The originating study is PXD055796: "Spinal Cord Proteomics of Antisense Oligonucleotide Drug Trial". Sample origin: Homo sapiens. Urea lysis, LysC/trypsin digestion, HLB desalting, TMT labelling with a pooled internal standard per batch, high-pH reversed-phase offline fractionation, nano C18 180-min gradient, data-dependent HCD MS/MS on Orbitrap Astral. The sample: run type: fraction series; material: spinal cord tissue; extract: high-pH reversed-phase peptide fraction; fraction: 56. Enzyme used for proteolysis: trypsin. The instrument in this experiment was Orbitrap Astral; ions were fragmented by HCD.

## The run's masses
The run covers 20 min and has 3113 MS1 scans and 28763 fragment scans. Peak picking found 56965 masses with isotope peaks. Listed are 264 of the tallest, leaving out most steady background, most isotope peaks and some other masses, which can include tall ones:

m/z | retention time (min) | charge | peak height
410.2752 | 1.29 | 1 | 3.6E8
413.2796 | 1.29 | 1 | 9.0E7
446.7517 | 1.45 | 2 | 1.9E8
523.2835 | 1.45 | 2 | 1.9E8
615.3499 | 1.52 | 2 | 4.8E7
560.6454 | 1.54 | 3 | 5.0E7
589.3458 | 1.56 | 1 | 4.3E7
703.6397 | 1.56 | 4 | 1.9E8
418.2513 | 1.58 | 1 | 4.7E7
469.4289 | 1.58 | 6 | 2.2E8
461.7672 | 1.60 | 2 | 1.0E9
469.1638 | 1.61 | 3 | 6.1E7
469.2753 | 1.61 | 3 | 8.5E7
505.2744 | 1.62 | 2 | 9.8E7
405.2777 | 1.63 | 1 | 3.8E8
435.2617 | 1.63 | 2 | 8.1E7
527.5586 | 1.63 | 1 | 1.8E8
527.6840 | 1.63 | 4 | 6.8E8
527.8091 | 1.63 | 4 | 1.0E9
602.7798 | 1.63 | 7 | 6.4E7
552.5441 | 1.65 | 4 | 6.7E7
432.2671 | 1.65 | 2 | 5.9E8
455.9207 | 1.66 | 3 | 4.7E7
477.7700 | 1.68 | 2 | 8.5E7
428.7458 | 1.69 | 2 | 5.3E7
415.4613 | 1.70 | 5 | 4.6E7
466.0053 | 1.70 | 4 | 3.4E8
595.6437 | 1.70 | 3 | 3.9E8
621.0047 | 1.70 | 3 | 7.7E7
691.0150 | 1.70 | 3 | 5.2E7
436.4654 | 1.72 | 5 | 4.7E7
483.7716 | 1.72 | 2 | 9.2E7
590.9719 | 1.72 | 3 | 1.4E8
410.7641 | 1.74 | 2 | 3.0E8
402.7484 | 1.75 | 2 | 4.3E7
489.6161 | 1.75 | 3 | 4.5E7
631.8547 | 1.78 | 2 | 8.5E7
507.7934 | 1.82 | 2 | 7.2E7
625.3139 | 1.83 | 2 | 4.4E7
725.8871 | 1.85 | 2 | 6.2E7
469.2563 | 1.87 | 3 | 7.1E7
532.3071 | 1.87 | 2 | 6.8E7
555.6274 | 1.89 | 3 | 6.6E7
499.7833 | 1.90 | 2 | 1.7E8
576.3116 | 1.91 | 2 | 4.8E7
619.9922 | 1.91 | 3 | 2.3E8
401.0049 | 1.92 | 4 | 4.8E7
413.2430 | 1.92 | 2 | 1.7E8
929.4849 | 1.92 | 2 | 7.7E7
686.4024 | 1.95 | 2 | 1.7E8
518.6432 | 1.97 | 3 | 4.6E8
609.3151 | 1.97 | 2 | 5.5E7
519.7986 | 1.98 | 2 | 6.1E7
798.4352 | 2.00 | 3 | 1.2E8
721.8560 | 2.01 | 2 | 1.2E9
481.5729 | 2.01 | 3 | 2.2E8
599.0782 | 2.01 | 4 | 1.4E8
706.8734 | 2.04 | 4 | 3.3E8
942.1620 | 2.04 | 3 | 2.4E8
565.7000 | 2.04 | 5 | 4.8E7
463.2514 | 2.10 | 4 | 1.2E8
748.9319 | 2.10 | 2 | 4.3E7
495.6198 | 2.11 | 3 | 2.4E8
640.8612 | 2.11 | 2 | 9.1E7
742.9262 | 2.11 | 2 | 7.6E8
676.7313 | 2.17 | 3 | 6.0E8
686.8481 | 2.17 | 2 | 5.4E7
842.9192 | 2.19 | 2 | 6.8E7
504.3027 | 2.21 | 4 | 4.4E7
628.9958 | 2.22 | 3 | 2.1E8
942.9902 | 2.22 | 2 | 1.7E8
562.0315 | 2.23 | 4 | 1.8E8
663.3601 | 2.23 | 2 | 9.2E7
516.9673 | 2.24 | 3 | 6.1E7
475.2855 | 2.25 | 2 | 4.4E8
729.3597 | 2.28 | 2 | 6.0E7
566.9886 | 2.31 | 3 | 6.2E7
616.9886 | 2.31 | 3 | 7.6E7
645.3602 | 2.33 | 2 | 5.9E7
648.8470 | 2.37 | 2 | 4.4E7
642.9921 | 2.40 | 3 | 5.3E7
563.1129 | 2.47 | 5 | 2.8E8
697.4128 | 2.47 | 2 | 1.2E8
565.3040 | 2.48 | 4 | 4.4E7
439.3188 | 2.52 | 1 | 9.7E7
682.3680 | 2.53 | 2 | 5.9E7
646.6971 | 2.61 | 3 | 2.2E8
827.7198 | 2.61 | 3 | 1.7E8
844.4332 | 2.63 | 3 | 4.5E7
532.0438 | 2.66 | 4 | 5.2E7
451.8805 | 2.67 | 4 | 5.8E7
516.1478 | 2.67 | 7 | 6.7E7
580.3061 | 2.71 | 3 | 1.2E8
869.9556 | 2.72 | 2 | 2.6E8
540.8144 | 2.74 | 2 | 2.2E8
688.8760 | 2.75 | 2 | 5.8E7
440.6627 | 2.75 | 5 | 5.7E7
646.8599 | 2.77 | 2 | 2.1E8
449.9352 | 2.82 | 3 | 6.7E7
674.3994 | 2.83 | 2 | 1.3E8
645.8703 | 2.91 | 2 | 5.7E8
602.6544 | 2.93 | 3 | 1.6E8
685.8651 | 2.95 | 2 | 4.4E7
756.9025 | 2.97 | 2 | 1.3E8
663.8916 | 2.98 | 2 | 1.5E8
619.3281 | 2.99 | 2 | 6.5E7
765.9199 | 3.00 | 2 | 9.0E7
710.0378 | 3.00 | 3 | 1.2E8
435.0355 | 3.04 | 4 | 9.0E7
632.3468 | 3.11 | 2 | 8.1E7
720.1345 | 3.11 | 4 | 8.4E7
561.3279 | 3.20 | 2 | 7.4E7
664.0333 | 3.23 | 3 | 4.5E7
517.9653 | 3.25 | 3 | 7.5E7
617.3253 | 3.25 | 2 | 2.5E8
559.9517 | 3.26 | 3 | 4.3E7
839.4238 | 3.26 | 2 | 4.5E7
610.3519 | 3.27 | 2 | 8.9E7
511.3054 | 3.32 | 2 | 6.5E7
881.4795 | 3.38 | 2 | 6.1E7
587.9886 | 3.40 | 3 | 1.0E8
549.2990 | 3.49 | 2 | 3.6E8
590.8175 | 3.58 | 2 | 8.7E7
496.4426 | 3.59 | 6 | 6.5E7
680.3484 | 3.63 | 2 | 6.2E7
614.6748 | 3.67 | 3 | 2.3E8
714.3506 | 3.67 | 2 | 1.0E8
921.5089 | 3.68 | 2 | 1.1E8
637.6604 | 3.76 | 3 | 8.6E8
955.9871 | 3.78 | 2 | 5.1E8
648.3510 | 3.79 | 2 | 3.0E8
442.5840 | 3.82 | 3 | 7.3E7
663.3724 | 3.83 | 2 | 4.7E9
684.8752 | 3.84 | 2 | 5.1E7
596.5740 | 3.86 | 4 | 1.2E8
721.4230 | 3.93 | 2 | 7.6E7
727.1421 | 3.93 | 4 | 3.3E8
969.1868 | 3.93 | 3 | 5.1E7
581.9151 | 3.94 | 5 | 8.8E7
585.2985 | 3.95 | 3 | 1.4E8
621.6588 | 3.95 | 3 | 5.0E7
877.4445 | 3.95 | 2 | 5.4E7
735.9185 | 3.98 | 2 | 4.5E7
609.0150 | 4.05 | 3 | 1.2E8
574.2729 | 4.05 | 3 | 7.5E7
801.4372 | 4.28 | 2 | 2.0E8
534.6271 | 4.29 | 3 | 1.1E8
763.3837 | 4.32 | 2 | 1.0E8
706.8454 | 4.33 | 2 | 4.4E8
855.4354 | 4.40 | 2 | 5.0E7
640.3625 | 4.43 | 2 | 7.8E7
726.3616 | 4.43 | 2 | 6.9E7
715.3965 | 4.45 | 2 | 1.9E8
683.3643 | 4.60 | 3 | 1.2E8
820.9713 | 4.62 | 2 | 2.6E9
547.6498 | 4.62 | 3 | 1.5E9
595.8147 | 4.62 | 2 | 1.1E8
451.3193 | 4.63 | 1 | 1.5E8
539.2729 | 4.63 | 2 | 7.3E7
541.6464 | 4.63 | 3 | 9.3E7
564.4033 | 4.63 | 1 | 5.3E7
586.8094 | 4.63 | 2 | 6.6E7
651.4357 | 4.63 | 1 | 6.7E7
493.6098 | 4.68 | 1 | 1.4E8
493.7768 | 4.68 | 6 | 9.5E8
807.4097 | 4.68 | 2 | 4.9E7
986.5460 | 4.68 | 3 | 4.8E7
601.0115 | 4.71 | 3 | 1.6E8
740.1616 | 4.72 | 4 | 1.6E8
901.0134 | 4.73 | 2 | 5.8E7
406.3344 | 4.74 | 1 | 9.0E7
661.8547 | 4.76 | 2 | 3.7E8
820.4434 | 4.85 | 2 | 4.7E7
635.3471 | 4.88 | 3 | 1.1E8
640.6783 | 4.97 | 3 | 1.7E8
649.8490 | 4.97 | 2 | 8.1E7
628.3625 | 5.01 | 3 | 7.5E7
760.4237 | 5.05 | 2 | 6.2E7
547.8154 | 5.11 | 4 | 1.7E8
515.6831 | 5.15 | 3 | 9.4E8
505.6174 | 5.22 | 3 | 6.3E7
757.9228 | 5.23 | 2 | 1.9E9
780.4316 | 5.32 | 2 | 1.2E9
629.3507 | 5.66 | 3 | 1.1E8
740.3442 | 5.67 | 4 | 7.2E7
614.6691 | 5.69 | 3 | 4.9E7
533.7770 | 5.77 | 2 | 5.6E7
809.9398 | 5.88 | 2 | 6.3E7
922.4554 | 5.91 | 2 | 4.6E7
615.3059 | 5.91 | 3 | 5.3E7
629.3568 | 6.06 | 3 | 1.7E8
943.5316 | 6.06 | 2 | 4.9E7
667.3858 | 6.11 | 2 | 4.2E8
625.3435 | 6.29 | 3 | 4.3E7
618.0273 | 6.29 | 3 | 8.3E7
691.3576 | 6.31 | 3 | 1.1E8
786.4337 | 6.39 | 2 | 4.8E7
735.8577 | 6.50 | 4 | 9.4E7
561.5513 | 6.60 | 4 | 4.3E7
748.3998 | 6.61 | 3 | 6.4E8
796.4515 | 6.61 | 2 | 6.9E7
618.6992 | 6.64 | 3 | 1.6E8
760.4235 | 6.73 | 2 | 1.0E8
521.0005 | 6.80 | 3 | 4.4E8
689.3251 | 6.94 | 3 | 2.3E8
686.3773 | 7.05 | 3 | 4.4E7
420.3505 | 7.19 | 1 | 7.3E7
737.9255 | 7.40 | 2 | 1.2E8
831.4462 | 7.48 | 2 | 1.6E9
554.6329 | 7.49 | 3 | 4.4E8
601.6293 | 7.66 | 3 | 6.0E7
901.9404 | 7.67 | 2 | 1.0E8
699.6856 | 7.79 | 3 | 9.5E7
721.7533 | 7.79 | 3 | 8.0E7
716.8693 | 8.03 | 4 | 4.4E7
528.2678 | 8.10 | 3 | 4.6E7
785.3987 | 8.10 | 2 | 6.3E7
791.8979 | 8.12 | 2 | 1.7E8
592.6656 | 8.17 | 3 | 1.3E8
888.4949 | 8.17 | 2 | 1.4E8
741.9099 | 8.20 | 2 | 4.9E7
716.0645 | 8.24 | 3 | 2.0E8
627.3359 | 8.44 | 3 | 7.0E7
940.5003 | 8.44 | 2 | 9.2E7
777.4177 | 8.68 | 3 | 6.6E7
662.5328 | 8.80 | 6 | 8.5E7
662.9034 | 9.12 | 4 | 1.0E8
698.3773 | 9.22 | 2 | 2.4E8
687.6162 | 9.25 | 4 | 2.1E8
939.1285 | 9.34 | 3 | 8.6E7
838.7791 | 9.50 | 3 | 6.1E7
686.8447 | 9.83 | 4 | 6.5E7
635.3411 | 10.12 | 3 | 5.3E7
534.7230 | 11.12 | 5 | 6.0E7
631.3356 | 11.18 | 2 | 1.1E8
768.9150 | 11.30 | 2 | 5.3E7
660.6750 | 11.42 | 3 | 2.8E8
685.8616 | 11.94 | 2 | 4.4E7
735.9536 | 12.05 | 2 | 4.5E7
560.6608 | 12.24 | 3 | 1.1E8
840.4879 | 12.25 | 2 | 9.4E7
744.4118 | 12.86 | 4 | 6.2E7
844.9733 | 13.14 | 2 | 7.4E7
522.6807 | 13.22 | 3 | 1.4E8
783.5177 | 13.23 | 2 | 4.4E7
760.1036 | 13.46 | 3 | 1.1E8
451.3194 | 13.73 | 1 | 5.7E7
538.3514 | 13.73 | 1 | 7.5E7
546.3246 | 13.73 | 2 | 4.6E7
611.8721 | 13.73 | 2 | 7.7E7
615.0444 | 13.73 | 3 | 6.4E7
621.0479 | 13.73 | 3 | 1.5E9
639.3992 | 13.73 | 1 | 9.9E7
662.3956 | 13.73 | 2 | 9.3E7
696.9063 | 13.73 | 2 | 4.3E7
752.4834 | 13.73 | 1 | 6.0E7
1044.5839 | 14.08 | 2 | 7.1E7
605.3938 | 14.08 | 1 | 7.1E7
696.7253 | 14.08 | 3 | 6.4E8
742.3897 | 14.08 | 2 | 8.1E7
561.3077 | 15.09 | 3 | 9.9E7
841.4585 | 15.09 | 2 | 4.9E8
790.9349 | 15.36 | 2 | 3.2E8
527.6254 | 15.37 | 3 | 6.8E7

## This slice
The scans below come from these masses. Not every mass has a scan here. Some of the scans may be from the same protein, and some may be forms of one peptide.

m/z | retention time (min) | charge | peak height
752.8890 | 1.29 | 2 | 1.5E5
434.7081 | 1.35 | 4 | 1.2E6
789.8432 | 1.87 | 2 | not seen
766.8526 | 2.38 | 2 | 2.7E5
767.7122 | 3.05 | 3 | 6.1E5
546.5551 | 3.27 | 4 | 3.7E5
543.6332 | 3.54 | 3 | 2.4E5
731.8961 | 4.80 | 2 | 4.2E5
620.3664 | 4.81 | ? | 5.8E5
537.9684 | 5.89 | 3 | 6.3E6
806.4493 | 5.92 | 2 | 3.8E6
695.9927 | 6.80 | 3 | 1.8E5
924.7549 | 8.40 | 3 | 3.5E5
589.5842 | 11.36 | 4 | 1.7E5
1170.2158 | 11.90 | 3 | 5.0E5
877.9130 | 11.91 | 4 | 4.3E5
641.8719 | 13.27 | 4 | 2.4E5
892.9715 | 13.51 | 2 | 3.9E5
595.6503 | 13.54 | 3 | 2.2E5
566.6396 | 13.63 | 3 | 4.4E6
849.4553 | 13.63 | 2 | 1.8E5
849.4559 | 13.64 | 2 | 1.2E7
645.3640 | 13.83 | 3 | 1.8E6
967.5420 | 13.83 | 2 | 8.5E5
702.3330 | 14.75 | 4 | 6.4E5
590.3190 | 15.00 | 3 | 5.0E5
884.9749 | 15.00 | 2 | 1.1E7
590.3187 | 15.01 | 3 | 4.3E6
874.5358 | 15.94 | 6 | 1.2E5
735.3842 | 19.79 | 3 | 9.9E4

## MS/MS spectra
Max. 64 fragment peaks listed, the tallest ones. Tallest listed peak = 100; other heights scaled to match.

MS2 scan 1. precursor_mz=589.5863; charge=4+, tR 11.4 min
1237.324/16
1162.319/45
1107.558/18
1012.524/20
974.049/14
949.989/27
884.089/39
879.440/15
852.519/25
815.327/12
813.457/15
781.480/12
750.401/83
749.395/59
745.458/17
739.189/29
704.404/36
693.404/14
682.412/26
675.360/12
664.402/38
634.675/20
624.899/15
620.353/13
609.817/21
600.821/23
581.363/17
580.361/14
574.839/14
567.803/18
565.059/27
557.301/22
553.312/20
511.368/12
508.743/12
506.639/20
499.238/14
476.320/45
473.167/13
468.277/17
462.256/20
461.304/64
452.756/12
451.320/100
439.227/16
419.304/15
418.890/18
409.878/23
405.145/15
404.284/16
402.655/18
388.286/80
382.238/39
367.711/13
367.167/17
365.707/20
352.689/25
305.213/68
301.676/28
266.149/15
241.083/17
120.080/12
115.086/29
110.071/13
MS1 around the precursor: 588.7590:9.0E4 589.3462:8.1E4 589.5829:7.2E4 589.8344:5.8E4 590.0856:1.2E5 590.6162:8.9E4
Interpreted peaks: 451.320 y1, 468.277 b1, 581.363 b2, 682.412 b3, 781.480 b4, 852.519 b5, 1012.524 y6-17, 664.402 b3-18, 120.080 F immonium, 305.213 intact tag
Candidate: [+304.2071]-YLTVAAVFRGRMSM[+15.9949]K[+304.2071] isolated at M+1, 25%; [+304.2071]-YLTVAAVFRGRM[+15.9949]SMK[+304.2071] isolated at M+1, 20%
Too few site-determining ions to place the modification firmly.
From: Tubulin beta-4A chain (TUBB4A, P04350) (or a close relative), if the peptide is right

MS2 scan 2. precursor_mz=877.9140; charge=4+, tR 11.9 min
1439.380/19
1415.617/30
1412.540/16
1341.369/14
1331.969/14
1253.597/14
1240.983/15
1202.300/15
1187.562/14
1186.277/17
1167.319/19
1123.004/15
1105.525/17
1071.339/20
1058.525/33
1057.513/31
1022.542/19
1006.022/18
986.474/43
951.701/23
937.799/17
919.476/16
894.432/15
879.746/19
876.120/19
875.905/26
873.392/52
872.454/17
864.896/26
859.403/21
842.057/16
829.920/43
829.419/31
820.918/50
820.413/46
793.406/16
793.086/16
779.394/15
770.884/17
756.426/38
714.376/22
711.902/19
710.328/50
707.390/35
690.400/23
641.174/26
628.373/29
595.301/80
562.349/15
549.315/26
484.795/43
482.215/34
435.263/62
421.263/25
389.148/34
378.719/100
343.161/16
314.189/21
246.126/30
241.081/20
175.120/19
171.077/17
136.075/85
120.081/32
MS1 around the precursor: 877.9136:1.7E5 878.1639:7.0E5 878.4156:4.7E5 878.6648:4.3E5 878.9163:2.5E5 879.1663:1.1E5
Interpreted peaks: 175.120 y1, 482.215 y3, 595.301 y4, 710.328 y5, 873.392 y6, 986.474 y7, 1057.513 y8, 1415.617 y11, 628.373 b3, 756.426 b4, 378.719 b4^2, 435.263 b5^2, 484.795 b6^2, 549.315 b7^2, 714.376 b10^2, 829.419 b12^2, 820.413 b12-18^2, 343.161 VEN internal, 389.148 C[+57.0215]ID internal, 120.081 F immonium, 136.075 Y immonium, 820.918 b12-18^2 13C, 829.920 b12^2 13C, 1058.525 y8 13C
Candidate: [+304.2071]-SVHQLVENTDETYC[+57.0215]IDNEALYDIC[+57.0215]FR, 99%
From: Tubulin beta-4A chain (TUBB4A, P04350) (or a close relative)

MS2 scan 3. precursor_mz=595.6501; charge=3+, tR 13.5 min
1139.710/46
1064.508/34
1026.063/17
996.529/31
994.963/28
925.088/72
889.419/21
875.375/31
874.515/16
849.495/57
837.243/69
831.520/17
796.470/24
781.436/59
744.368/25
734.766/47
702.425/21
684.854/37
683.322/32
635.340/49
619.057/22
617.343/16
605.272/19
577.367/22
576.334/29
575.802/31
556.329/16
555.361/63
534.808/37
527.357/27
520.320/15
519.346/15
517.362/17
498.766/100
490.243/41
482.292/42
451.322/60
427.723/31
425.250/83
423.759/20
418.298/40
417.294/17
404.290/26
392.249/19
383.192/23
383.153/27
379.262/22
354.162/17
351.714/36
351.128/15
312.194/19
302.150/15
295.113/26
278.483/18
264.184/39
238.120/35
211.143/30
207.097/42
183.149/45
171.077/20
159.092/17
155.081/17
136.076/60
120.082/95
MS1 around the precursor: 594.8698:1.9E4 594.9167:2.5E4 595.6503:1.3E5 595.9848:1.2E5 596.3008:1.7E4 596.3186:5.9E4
Interpreted peaks: 207.097 y2, 635.340 y6, 418.298 b1, 555.361 b2, 702.425 b3, 351.714 b3^2, 849.495 b4, 425.250 b4^2, 996.529 b5, 498.766 b5^2, 575.802 b7^2, 684.854 b9^2, 527.357 a2, 302.150 PGF internal, 120.082 F immonium
Candidate: [+304.2071]-LHFFM[+15.9949]PGFAPLTS, 98%
From: Tubulin beta-4A chain (TUBB4A, P04350) (or a close relative)

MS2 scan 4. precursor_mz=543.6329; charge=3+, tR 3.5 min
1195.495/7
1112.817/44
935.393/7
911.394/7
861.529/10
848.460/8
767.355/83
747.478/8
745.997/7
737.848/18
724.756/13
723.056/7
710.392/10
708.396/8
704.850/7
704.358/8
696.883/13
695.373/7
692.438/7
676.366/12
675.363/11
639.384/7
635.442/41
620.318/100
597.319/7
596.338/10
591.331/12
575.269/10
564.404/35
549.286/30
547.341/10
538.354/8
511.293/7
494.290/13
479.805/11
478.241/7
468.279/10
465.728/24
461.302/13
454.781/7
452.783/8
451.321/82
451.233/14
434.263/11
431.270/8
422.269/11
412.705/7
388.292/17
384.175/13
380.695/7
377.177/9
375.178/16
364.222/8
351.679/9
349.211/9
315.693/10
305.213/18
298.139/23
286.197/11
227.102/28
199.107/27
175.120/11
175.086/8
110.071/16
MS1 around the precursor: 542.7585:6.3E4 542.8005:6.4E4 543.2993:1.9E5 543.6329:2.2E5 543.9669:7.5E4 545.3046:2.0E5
Interpreted peaks: 451.321 y1, 564.404 y2, 635.442 y3, 861.529 y5, 431.270 y5^2, 434.263 b1, 549.286 b2, 620.318 b3, 767.355 b4, 422.269 y5-18^2, 298.139 PEA internal, 305.213 intact tag
Candidate: [+304.2071]-EDAM[+15.9949]PEALK[+304.2071] isolated at M+1, 99%
From: FERM, ARHGEF and pleckstrin domain-containing protein 1 (FARP1, Q9Y4F1)

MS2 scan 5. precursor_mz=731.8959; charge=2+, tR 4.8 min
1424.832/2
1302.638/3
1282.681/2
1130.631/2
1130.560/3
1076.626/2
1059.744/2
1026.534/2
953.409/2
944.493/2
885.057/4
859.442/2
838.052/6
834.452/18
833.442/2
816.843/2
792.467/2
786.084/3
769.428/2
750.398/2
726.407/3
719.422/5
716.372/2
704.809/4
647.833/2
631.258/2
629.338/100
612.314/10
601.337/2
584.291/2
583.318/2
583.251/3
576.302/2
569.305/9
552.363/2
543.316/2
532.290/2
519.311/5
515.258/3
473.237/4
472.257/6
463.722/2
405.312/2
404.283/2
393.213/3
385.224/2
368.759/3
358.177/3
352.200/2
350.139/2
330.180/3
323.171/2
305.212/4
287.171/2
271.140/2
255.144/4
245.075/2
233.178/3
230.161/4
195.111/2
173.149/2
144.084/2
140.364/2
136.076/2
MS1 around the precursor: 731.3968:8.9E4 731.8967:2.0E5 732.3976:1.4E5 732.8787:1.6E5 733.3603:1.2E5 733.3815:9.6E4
Interpreted peaks: 532.290 y4, 629.338 y5, 944.493 y8, 404.283 b1, 519.311 b2, 719.422 b4, 834.452 b5, 255.144 y2-17, 515.258 y4-17, 612.314 y5-17, 195.111 PP internal, 358.177 PPY internal, 136.076 Y immonium, 305.212 intact tag
Candidate: [+304.2071]-VDTVDPPYPR, 98%
From: Vitronectin (VTN, P04004)

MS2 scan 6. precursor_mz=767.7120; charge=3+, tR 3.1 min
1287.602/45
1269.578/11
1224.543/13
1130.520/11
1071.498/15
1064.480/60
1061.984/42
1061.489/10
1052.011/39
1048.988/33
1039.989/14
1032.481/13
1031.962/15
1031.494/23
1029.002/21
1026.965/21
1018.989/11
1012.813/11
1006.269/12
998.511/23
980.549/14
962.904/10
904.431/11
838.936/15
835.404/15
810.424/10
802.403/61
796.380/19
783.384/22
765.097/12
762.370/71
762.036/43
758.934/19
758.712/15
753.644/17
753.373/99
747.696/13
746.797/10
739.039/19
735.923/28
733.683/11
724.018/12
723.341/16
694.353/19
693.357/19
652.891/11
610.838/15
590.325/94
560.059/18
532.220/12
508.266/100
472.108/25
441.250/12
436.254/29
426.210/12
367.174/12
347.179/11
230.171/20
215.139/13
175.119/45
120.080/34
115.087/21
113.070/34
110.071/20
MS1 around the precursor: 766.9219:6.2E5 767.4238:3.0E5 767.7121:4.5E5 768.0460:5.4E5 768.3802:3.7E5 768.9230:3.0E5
Interpreted peaks: 175.119 y1, 590.325 y6, 802.403 y8, 508.266 y10^2, 436.254 b1, 998.511 y10-17, 1287.602 y13-17, 1269.578 b8-17, 762.036 precursor-17^3, 426.210 DGRP internal, 120.080 F immonium, 762.370 precursor-17^3 13C
Candidate: [+304.2071]-MQ[+0.9840]EFRSSDGRPDSGGTLR, 50%; [+304.2071]-MQEFRSSDGRPDSGGTLR isolated at M+1, 20%
Either deamidation, or the instrument picked a heavier isotope.
From: Afadin (AFDN, P55196), if the peptide is right

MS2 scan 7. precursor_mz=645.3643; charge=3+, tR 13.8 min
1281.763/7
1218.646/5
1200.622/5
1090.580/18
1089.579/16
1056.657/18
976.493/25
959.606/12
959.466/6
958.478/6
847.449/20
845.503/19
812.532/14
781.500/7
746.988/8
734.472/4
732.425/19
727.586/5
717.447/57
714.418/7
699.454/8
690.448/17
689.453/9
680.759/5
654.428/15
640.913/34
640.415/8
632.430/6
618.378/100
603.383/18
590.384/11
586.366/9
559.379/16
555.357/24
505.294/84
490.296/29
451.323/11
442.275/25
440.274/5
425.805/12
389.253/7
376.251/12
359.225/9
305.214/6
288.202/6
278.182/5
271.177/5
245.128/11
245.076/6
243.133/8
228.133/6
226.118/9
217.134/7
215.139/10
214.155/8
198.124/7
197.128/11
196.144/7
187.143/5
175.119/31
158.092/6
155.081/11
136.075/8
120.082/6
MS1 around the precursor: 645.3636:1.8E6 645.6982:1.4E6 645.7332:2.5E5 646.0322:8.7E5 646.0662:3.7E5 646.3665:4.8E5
Interpreted peaks: 175.119 y1, 288.202 y2, 389.253 y3, 490.296 y4, 603.383 y5, 732.425 y6, 847.449 y7, 976.493 y8, 1089.579 y9, 376.251 b1, 505.294 b2, 618.378 b3, 717.447 b4, 845.503 b5, 158.092 y1-17, 271.177 y2-17, 714.418 y6-18, 958.478 y8-18, 959.466 y8-17, 590.384 a3, 689.453 a4, 187.143 IT-28 internal, 197.128 IT-18 internal, 215.139 IT internal, 228.133 VQ internal, 243.133 EL internal, 245.076 ED internal, 305.214 intact tag, 1090.580 y9 13C
Candidate: [+304.2071]-AELVQLEDEITTLR, 99%
From: Tumor protein D53 (TPD52L1, Q16890)
Another precursor seems to contribute: [+304.2071]-HLVPGAPFLLQALVR/3 at m/z 645.73, with 555.357 b2, 586.366 y5, 654.428 b3, 699.454 y6, 812.532 y7, 959.606 y8, 1056.657 y9, 1281.763 y12

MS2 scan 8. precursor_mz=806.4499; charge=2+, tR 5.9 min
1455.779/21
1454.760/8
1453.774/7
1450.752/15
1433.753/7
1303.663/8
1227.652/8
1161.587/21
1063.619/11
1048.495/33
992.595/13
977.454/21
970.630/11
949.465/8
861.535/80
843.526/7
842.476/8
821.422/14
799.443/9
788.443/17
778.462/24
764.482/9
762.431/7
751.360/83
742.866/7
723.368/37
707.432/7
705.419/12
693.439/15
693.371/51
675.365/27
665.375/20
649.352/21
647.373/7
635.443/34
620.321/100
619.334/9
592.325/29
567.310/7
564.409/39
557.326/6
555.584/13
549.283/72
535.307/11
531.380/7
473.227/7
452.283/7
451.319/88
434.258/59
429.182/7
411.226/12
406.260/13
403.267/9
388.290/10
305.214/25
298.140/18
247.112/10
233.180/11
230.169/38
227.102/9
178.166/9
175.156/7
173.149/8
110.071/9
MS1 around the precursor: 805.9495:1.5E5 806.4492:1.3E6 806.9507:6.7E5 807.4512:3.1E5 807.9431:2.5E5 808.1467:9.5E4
Interpreted peaks: 451.319 y1, 564.409 y2, 635.443 y3, 764.482 y4, 861.535 y5, 1063.619 y7, 434.258 b1, 549.283 b2, 620.321 b3, 751.360 b4, 977.454 b6, 1048.495 b7, 1161.587 b8, 843.526 y5-18, 406.260 a1, 592.325 a3, 723.368 a4, 949.465 a6, 227.102 PE internal, 298.140 PEA internal, 411.226 PEAL internal, 429.182 AMPE internal, 305.214 intact tag
Candidate: [+304.2071]-EDAMPEALK[+304.2071], 99%
From: FERM, ARHGEF and pleckstrin domain-containing protein 1 (FARP1, Q9Y4F1)

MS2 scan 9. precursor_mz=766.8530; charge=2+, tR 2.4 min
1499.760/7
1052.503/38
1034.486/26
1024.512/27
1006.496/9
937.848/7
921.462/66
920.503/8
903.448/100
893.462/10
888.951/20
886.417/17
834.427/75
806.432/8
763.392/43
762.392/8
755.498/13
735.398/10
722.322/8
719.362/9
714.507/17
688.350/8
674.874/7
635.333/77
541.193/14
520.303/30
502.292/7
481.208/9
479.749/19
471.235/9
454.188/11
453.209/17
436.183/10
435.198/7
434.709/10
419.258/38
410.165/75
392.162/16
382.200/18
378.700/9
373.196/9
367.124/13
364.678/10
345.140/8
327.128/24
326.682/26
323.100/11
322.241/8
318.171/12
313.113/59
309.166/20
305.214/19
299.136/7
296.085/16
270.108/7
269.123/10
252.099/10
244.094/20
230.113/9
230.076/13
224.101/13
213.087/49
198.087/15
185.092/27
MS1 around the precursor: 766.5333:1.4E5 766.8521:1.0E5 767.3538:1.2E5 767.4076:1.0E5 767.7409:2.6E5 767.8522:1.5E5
Interpreted peaks: nothing assigned
Candidate: not identified

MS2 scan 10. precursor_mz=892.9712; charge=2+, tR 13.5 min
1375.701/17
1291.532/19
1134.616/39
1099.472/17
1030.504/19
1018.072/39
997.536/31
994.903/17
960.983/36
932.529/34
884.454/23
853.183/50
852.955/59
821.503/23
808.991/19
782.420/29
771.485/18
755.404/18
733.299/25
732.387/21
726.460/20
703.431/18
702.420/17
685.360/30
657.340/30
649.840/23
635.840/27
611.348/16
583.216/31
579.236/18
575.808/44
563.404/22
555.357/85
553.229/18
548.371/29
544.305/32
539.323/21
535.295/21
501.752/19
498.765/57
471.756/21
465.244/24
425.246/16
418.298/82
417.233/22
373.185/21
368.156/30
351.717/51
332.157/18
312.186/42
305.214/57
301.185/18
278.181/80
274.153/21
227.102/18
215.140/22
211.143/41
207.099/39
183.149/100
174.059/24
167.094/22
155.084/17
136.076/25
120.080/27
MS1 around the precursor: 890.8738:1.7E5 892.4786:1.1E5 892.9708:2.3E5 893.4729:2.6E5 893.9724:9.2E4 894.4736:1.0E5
The same neutral mass as scan 3, at another charge and at about the same time. Shared peaks include that scan's b1, b2, b3, b7^2 and y2.
Interpreted peaks: 207.099 y2, 417.233 y4, 418.298 b1, 555.357 b2, 702.420 b3, 575.808 b7^2, 932.529 b5-64, 884.454 precursor-17^2, 120.080 F immonium, 305.214 intact tag
Candidate: [+304.2071]-LHFFM[+15.9949]PGFAPLTS, 80%; [+304.2071]-LHFFMP[+15.9949]GFAPLTS, 15%
Too few site-determining ions to place the modification firmly.
From: Tubulin beta-4A chain (TUBB4A, P04350) (or a close relative)

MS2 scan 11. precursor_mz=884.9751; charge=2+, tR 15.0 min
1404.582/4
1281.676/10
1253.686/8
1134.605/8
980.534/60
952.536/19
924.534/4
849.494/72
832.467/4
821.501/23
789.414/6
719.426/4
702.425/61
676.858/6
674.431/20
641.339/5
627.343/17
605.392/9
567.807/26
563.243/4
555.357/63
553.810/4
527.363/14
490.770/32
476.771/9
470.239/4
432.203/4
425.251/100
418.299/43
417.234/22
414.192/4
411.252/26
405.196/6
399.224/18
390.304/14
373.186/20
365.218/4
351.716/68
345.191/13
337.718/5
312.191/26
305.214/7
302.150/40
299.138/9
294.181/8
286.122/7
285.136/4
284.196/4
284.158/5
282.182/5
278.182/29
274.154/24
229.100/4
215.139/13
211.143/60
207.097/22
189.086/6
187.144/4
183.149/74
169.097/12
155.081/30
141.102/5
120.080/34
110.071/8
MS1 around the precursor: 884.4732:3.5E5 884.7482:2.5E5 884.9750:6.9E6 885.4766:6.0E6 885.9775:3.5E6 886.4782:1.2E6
Compared with scan 3, this peptide measures about 15.99 Da lighter. Shared peaks include that scan's b1, b2, b3, b4 and y2. Shifted by that mass, divided by the ion's charge: that scan's b5 to 980.534, b7^2 to 567.807, b9^2 to 676.858.
Interpreted peaks: 207.097 y2, 417.234 y4, 789.414 y8, 418.299 b1, 555.357 b2, 702.425 b3, 849.494 b4, 980.534 b5, 1134.605 b7, 567.807 b7^2, 1281.676 b8, 641.339 b8^2, 676.858 b9^2, 189.086 y2-18, 399.224 y4-18, 390.304 a1, 527.363 a2, 674.431 a3, 821.501 a4, 952.536 a5, 1253.686 a8, 141.102 AP-28 internal, 155.081 PG internal, 169.097 AP internal, 183.149 PL-28 internal, 187.144 LT-28 internal, 211.143 PL internal, 215.139 LT internal, 229.100 MP internal, 282.182 APL internal, 285.136 HF internal, 286.122 MPG internal, 294.181 PLT-18 internal, 302.150 PGF internal, 312.191 PLT internal, 373.186 PGFA internal, 432.203 HFF internal, 470.239 PGFAP internal, 563.243 HFFM internal, 110.071 H immonium, 120.080 F immonium, 305.214 intact tag
Candidate: [+304.2071]-LHFFMPGFAPLTS, 99%
From: Tubulin beta-4A chain (TUBB4A, P04350) (or a close relative)

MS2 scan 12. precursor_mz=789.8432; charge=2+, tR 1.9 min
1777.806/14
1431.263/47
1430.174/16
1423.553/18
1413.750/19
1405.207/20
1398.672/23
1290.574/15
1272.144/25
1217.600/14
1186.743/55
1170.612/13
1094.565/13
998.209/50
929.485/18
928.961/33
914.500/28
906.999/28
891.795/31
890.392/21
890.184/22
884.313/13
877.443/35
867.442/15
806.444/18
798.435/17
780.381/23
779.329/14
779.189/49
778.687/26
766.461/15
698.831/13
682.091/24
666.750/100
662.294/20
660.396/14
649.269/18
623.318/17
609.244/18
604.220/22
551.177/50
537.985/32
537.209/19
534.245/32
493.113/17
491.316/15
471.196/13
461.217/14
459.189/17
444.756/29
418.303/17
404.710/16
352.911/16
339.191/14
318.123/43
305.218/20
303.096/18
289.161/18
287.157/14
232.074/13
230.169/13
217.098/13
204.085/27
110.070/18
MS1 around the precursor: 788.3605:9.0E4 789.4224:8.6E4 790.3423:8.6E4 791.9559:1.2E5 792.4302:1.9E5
Interpreted peaks: 534.245 y4, 649.269 y5, 623.318 b3, 318.123 y2-17
Candidate: [+304.2071]-GTC[+57.0215]FC[+57.0215]DQAC[+57.0215]R, 50%
From: Somatomedin-B and thrombospondin type-1 domain-containing protein (SBSPON, Q8IVN8), if the peptide is right

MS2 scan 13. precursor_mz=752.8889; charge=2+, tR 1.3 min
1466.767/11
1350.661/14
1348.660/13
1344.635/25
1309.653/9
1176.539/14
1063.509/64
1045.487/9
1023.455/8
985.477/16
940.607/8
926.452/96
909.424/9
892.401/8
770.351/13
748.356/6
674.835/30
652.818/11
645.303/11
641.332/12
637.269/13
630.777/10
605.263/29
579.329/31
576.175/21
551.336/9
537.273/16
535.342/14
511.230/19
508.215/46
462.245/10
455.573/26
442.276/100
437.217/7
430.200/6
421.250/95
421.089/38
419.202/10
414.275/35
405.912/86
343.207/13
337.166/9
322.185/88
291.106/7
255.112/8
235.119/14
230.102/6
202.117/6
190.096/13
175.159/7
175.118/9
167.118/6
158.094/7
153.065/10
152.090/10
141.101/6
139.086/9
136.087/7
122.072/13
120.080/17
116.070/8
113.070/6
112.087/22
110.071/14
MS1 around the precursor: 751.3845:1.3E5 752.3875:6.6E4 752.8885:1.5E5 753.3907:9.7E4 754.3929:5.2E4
Interpreted peaks: 175.118 y1, 322.185 y2, 437.217 y3, 645.303 y5, 926.452 y8, 1063.509 y9, 442.276 b1, 579.329 b2, 158.094 y1-17, 419.202 y3-18, 909.424 y8-17, 1045.487 y9-18, 414.275 a1, 551.336 a2, 508.215 PSHAD internal, 605.263 PPSHAD internal, 110.071 H immonium, 112.087 R-17 immonium, 120.080 F immonium
Candidate: [+304.2071]-HHPPSHADFR, 98%
From: FERM, ARHGEF and pleckstrin domain-containing protein 1 (FARP1, Q9Y4F1)

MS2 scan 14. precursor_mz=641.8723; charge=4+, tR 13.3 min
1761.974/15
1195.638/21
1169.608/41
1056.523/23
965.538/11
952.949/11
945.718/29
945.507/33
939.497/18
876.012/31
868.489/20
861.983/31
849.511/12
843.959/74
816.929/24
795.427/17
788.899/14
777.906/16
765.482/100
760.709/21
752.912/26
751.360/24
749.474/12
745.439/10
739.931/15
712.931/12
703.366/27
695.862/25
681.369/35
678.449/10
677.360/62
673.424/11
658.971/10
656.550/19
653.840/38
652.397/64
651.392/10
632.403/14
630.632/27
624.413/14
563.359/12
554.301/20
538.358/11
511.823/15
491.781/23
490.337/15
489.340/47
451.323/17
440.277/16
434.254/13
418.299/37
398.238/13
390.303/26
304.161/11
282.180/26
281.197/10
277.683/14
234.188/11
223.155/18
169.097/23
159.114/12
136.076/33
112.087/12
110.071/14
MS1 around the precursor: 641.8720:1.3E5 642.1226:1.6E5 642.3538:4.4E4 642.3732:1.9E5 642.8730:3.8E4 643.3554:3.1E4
Interpreted peaks: 304.161 y2, 677.360 y5, 1056.523 y8, 1169.608 y9, 653.840 y10^2, 703.366 y11^2, 795.427 y13^2, 843.959 y14^2, 418.299 b1, 489.340 b2, 652.397 b3, 765.482 b4, 390.303 a1, 624.413 a3, 169.097 PA internal, 282.180 LPA internal, 110.071 H immonium, 112.087 R-17 immonium, 136.076 Y immonium
Candidate: [+304.2071]-LAYLLPAIVHINHQPYLER, 99%
From: Probable ATP-dependent RNA helicase DDX17 (DDX17, Q92841)

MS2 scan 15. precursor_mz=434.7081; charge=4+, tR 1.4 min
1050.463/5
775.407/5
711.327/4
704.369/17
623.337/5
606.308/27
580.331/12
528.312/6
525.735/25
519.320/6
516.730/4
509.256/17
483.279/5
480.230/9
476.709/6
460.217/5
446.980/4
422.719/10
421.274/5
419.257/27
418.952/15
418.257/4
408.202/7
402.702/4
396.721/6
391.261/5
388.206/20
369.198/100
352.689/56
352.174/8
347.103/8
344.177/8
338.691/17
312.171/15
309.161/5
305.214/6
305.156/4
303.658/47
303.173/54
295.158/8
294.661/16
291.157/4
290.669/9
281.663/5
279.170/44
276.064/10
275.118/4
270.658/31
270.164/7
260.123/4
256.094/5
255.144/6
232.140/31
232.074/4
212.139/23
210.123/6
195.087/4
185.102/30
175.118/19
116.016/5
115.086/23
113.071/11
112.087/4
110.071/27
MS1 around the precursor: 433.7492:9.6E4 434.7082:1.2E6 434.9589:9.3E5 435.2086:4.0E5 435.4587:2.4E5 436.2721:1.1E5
Interpreted peaks: 175.118 y1, 232.140 y2, 369.198 y3, 185.102 y3^2, 419.257 b1, 352.174 y3-17, 704.369 b4-64, 775.407 b5-64, 1050.463 b7-64, 391.261 a1, 347.103 AC[+57.0215]D internal, 110.071 H immonium, 112.087 R-17 immonium, 305.214 intact tag
Candidate: [+304.2071]-NM[+15.9949]MAAC[+57.0215]DPRHGR, 45%; [+304.2071]-NMM[+15.9949]AAC[+57.0215]DPRHGR, 45%
Too few site-determining ions to place the modification firmly.
From: Tubulin beta-4A chain (TUBB4A, P04350) (or a close relative)

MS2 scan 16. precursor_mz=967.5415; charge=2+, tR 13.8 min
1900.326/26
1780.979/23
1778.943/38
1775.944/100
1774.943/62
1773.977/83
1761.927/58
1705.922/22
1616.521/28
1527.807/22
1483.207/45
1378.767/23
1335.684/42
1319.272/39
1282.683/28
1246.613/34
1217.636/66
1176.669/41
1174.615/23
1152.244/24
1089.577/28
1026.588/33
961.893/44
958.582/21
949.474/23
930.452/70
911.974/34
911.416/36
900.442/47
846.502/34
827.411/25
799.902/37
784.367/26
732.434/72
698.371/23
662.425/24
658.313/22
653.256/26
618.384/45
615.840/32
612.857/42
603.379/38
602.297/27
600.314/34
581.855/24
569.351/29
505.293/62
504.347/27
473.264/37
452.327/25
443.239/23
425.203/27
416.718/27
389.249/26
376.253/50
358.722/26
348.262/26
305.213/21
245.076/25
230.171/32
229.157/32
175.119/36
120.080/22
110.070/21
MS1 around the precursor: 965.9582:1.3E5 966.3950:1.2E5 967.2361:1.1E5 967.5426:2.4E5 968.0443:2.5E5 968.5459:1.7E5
Same neutral mass as scan 7, at another charge and at about the same time. Recurring here: scan 7's b1, b2, b3, y1, y3, y5, y6 and y9.
Interpreted peaks: 175.119 y1, 389.249 y3, 603.379 y5, 732.434 y6, 1089.577 y9, 1217.636 y10, 376.253 b1, 505.293 b2, 618.384 b3, 958.582 b6, 473.264 y4-17, 600.314 y10-18^2, 1527.807 b11-18, 348.262 a1, 305.213 intact tag
Candidate: [+304.2071]-AELVQLEDEITTLR, 99%
From: Tumor protein D53 (TPD52L1, Q16890)

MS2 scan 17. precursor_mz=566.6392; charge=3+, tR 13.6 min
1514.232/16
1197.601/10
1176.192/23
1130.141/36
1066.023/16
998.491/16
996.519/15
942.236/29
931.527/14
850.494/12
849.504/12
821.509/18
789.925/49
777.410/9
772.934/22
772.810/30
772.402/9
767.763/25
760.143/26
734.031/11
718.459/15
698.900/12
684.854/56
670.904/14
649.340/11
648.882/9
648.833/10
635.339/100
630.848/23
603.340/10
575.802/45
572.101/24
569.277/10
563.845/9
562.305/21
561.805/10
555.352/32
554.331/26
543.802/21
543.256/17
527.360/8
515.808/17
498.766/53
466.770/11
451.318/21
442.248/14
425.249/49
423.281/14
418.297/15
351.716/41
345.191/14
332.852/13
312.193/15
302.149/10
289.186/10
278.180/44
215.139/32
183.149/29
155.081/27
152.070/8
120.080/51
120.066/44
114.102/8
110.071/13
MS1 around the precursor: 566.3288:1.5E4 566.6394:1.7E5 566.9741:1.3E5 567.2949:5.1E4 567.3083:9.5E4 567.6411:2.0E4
Against scan 3, this peptide measures about 87.03 Da lighter. The peaks in common include scan 3's b2, b3^2, b4, b4^2, b5, b5^2, b7^2 and b9^2. Moved by the same mass: scan 3's y2 to 120.066 (y1 here).
Interpreted peaks: 120.066 y1, 418.297 b1, 555.352 b2, 278.180 b2^2, 351.716 b3^2, 849.504 b4, 425.249 b4^2, 996.519 b5, 498.766 b5^2, 575.802 b7^2, 649.340 b8^2, 684.854 b9^2, 789.925 b11^2, 215.139 y2-18, 312.193 y3-18, 527.360 a2, 155.081 PG internal, 302.149 PGF internal, 110.071 H immonium, 120.080 F immonium
Candidate: [+304.2071]-LHFFM[+15.9949]PGFAPLT, 98%
From: Tubulin beta-4A chain (TUBB4A, P04350) (or a close relative)

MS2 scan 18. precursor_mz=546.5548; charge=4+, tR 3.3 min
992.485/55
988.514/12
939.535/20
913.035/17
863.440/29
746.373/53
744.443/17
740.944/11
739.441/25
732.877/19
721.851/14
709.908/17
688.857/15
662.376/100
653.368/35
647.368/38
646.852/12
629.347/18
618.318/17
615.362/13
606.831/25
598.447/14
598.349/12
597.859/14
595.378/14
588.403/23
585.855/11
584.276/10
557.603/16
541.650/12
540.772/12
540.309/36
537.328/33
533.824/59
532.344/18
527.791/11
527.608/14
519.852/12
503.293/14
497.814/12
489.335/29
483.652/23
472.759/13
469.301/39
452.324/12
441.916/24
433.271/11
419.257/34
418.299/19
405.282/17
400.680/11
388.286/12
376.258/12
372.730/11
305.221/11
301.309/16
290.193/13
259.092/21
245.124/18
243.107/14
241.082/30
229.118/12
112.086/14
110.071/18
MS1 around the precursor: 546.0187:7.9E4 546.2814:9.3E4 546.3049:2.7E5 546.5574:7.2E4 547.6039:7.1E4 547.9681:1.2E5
Interpreted peaks: 503.293 y4, 618.318 y5, 746.373 y6, 988.514 y8, 376.258 b1, 469.301 b3^2, 533.824 b4^2, 597.859 b5^2, 662.376 b6^2, 245.124 y2-17, 653.368 b6-18^2, 709.908 b7-18^2, 112.086 R-17 immonium
Candidate: [+304.2071]-AK[+304.2071]EEQELQDIQSR isolated at M+1, 99%
From: Isoform 4 of Neuronal membrane glycoprotein M6-b (GPM6B, Q13491-4)

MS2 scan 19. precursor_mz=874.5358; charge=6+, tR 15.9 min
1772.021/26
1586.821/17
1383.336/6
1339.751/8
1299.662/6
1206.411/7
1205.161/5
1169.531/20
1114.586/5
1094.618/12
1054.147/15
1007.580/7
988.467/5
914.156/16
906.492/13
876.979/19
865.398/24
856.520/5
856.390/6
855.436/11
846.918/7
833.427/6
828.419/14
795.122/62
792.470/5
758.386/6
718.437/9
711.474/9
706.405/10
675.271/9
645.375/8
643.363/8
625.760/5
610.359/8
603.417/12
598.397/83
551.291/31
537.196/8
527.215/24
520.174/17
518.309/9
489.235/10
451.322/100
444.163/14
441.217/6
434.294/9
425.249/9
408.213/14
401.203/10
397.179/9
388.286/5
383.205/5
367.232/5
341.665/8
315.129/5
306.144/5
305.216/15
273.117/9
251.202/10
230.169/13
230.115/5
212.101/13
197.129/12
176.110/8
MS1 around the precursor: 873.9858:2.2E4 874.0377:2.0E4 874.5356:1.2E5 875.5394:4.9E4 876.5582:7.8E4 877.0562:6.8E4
Interpreted peaks: nothing assigned
Candidate: unidentified

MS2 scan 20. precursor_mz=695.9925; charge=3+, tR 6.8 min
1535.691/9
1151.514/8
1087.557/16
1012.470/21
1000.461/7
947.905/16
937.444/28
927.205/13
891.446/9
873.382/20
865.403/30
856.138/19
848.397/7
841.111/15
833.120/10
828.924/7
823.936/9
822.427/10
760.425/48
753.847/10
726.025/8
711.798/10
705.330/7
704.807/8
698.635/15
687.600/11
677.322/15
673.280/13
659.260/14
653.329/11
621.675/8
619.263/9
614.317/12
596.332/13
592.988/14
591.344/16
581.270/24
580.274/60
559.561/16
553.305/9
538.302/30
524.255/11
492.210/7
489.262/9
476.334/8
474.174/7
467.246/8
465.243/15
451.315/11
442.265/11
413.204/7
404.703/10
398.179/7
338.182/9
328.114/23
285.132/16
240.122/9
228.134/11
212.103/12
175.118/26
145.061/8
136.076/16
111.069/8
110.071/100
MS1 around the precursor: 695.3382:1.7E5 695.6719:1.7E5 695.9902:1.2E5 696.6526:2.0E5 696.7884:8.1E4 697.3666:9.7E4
Interpreted peaks: 175.118 y1, 338.182 y2, 538.302 y4, 653.329 y5, 865.403 y7, 1012.470 y8, 705.330 y11^2, 753.847 y12^2, 465.243 b1, 580.274 b2, 677.322 b3, 937.444 b5, 328.114 PDD internal, 398.179 PYH internal, 110.071 H immonium, 136.076 Y immonium
Candidate: [+304.2071]-C[+57.0215]DPPYHFPDDLSYR, 99%
From: Contactin-1 (CNTN1, Q12860)

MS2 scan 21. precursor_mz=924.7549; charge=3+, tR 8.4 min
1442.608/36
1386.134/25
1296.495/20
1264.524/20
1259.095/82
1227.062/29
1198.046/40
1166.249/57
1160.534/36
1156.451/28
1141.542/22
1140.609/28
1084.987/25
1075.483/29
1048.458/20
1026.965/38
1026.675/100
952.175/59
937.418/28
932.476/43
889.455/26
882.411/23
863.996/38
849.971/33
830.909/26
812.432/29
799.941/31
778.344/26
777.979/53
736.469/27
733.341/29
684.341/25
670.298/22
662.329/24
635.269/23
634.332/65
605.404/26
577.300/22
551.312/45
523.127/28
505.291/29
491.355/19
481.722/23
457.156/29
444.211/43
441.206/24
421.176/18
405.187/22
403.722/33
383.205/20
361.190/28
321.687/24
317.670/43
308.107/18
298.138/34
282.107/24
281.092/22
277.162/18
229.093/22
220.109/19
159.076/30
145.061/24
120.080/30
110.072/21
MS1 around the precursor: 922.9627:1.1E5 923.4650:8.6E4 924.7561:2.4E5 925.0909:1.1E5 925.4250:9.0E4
Interpreted peaks: 505.291 b2, 634.332 b3, 1156.451 b7, 1198.046 b19^2, 145.061 y2-18, 937.418 y19-18^2, 1075.483 b16-18^2, 1160.534 b18-18^2, 110.072 H immonium, 120.080 F immonium
Candidate: [+304.2071]-EAESC[+57.0215]DC[+57.0215]LQGFQLTHSLGGGTGSG, 60%
From: Tubulin beta-4A chain (TUBB4A, P04350) (or a close relative), if the peptide is right

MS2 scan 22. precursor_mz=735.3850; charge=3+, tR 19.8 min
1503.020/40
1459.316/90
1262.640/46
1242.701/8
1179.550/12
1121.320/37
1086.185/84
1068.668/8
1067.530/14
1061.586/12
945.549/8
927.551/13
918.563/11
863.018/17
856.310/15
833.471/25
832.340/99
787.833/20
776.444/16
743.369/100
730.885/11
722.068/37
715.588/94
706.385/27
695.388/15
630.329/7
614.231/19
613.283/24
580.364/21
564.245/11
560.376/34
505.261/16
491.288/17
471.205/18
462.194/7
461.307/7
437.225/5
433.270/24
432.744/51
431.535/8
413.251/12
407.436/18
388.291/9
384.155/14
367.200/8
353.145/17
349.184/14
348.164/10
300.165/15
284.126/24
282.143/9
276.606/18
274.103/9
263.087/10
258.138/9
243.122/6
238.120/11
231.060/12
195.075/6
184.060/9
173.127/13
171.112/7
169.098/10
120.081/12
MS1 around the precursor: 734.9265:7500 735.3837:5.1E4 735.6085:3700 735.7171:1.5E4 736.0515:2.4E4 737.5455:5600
Interpreted peaks: nothing assigned
Candidate: none found

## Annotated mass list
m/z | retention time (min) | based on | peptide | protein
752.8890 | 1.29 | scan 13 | [+304.2071]-HHPPSHADFR | FARP1
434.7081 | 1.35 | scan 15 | [+304.2071]-NM[+15.9949]MAAC[+57.0215]DPRHGR (site uncertain) | TUBB4A (or a close relative)
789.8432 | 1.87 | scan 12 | [+304.2071]-GTC[+57.0215]FC[+57.0215]DQAC[+57.0215]R (uncertain) | SBSPON, if the peptide is right
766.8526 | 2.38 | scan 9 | no label | -
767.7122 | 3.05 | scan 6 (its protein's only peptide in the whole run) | [+304.2071]-MQ[+0.9840]EFRSSDGRPDSGGTLR (only a guess) | AFDN, if the peptide is right (rests on one peptide)
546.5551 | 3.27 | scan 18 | [+304.2071]-AK[+304.2071]EEQELQDIQSR isolated at M+1 | GPM6B
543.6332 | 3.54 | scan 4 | [+304.2071]-EDAM[+15.9949]PEALK[+304.2071] isolated at M+1 | FARP1
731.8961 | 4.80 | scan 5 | [+304.2071]-VDTVDPPYPR | VTN
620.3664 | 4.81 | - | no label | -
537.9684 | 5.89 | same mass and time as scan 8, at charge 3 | [+304.2071]-EDAMPEALK[+304.2071] | FARP1
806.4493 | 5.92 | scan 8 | [+304.2071]-EDAMPEALK[+304.2071] | FARP1
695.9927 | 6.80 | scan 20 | [+304.2071]-C[+57.0215]DPPYHFPDDLSYR | CNTN1
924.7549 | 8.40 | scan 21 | [+304.2071]-EAESC[+57.0215]DC[+57.0215]LQGFQLTHSLGGGTGSG (uncertain) | TUBB4A (or a close relative), if the peptide is right
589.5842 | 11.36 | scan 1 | [+304.2071]-YLTVAAVFRGRMSM[+15.9949]K[+304.2071] isolated at M+1 (only a guess) | TUBB4A (or a close relative), if the peptide is right
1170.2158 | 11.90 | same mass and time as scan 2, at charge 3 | [+304.2071]-SVHQLVENTDETYC[+57.0215]IDNEALYDIC[+57.0215]FR | TUBB4A (or a close relative)
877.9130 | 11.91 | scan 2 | [+304.2071]-SVHQLVENTDETYC[+57.0215]IDNEALYDIC[+57.0215]FR | TUBB4A (or a close relative)
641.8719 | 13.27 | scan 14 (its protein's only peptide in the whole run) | [+304.2071]-LAYLLPAIVHINHQPYLER | DDX17 (rests on one peptide)
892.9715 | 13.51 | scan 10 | [+304.2071]-LHFFM[+15.9949]PGFAPLTS (site uncertain) | TUBB4A (or a close relative)
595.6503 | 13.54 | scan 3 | [+304.2071]-LHFFM[+15.9949]PGFAPLTS | TUBB4A (or a close relative)
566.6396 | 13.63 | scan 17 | [+304.2071]-LHFFM[+15.9949]PGFAPLT | TUBB4A (or a close relative)
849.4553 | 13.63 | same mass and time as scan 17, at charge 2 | [+304.2071]-LHFFM[+15.9949]PGFAPLT | TUBB4A (or a close relative)
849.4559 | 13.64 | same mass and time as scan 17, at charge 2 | [+304.2071]-LHFFM[+15.9949]PGFAPLT | TUBB4A (or a close relative)
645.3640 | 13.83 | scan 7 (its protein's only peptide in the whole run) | [+304.2071]-AELVQLEDEITTLR | TPD52L1 (rests on one peptide)
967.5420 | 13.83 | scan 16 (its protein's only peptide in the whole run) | [+304.2071]-AELVQLEDEITTLR | TPD52L1 (rests on one peptide)
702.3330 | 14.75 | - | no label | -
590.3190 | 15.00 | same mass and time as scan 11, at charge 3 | [+304.2071]-LHFFMPGFAPLTS | TUBB4A (or a close relative)
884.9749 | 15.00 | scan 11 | [+304.2071]-LHFFMPGFAPLTS | TUBB4A (or a close relative)
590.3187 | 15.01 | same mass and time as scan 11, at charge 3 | [+304.2071]-LHFFMPGFAPLTS | TUBB4A (or a close relative)
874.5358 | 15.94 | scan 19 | no label | -
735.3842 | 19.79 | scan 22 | no label | -

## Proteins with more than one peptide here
- Scans 2, 3, 10, 11, 15 and 17: 4 peptides of Tubulin beta-4A chain (TUBB4A, P04350). These scans cover residues 188-213, 263-275 and 298-309 of its 444 residues. Each could also come from a close relative. Scans 1 and 21 may belong here too.
- Scans 4, 8 and 13: 2 peptides of FERM, ARHGEF and pleckstrin domain-containing protein 1 (FARP1, Q9Y4F1). These scans cover residues 573-581 and 702-711 of its 1045 residues.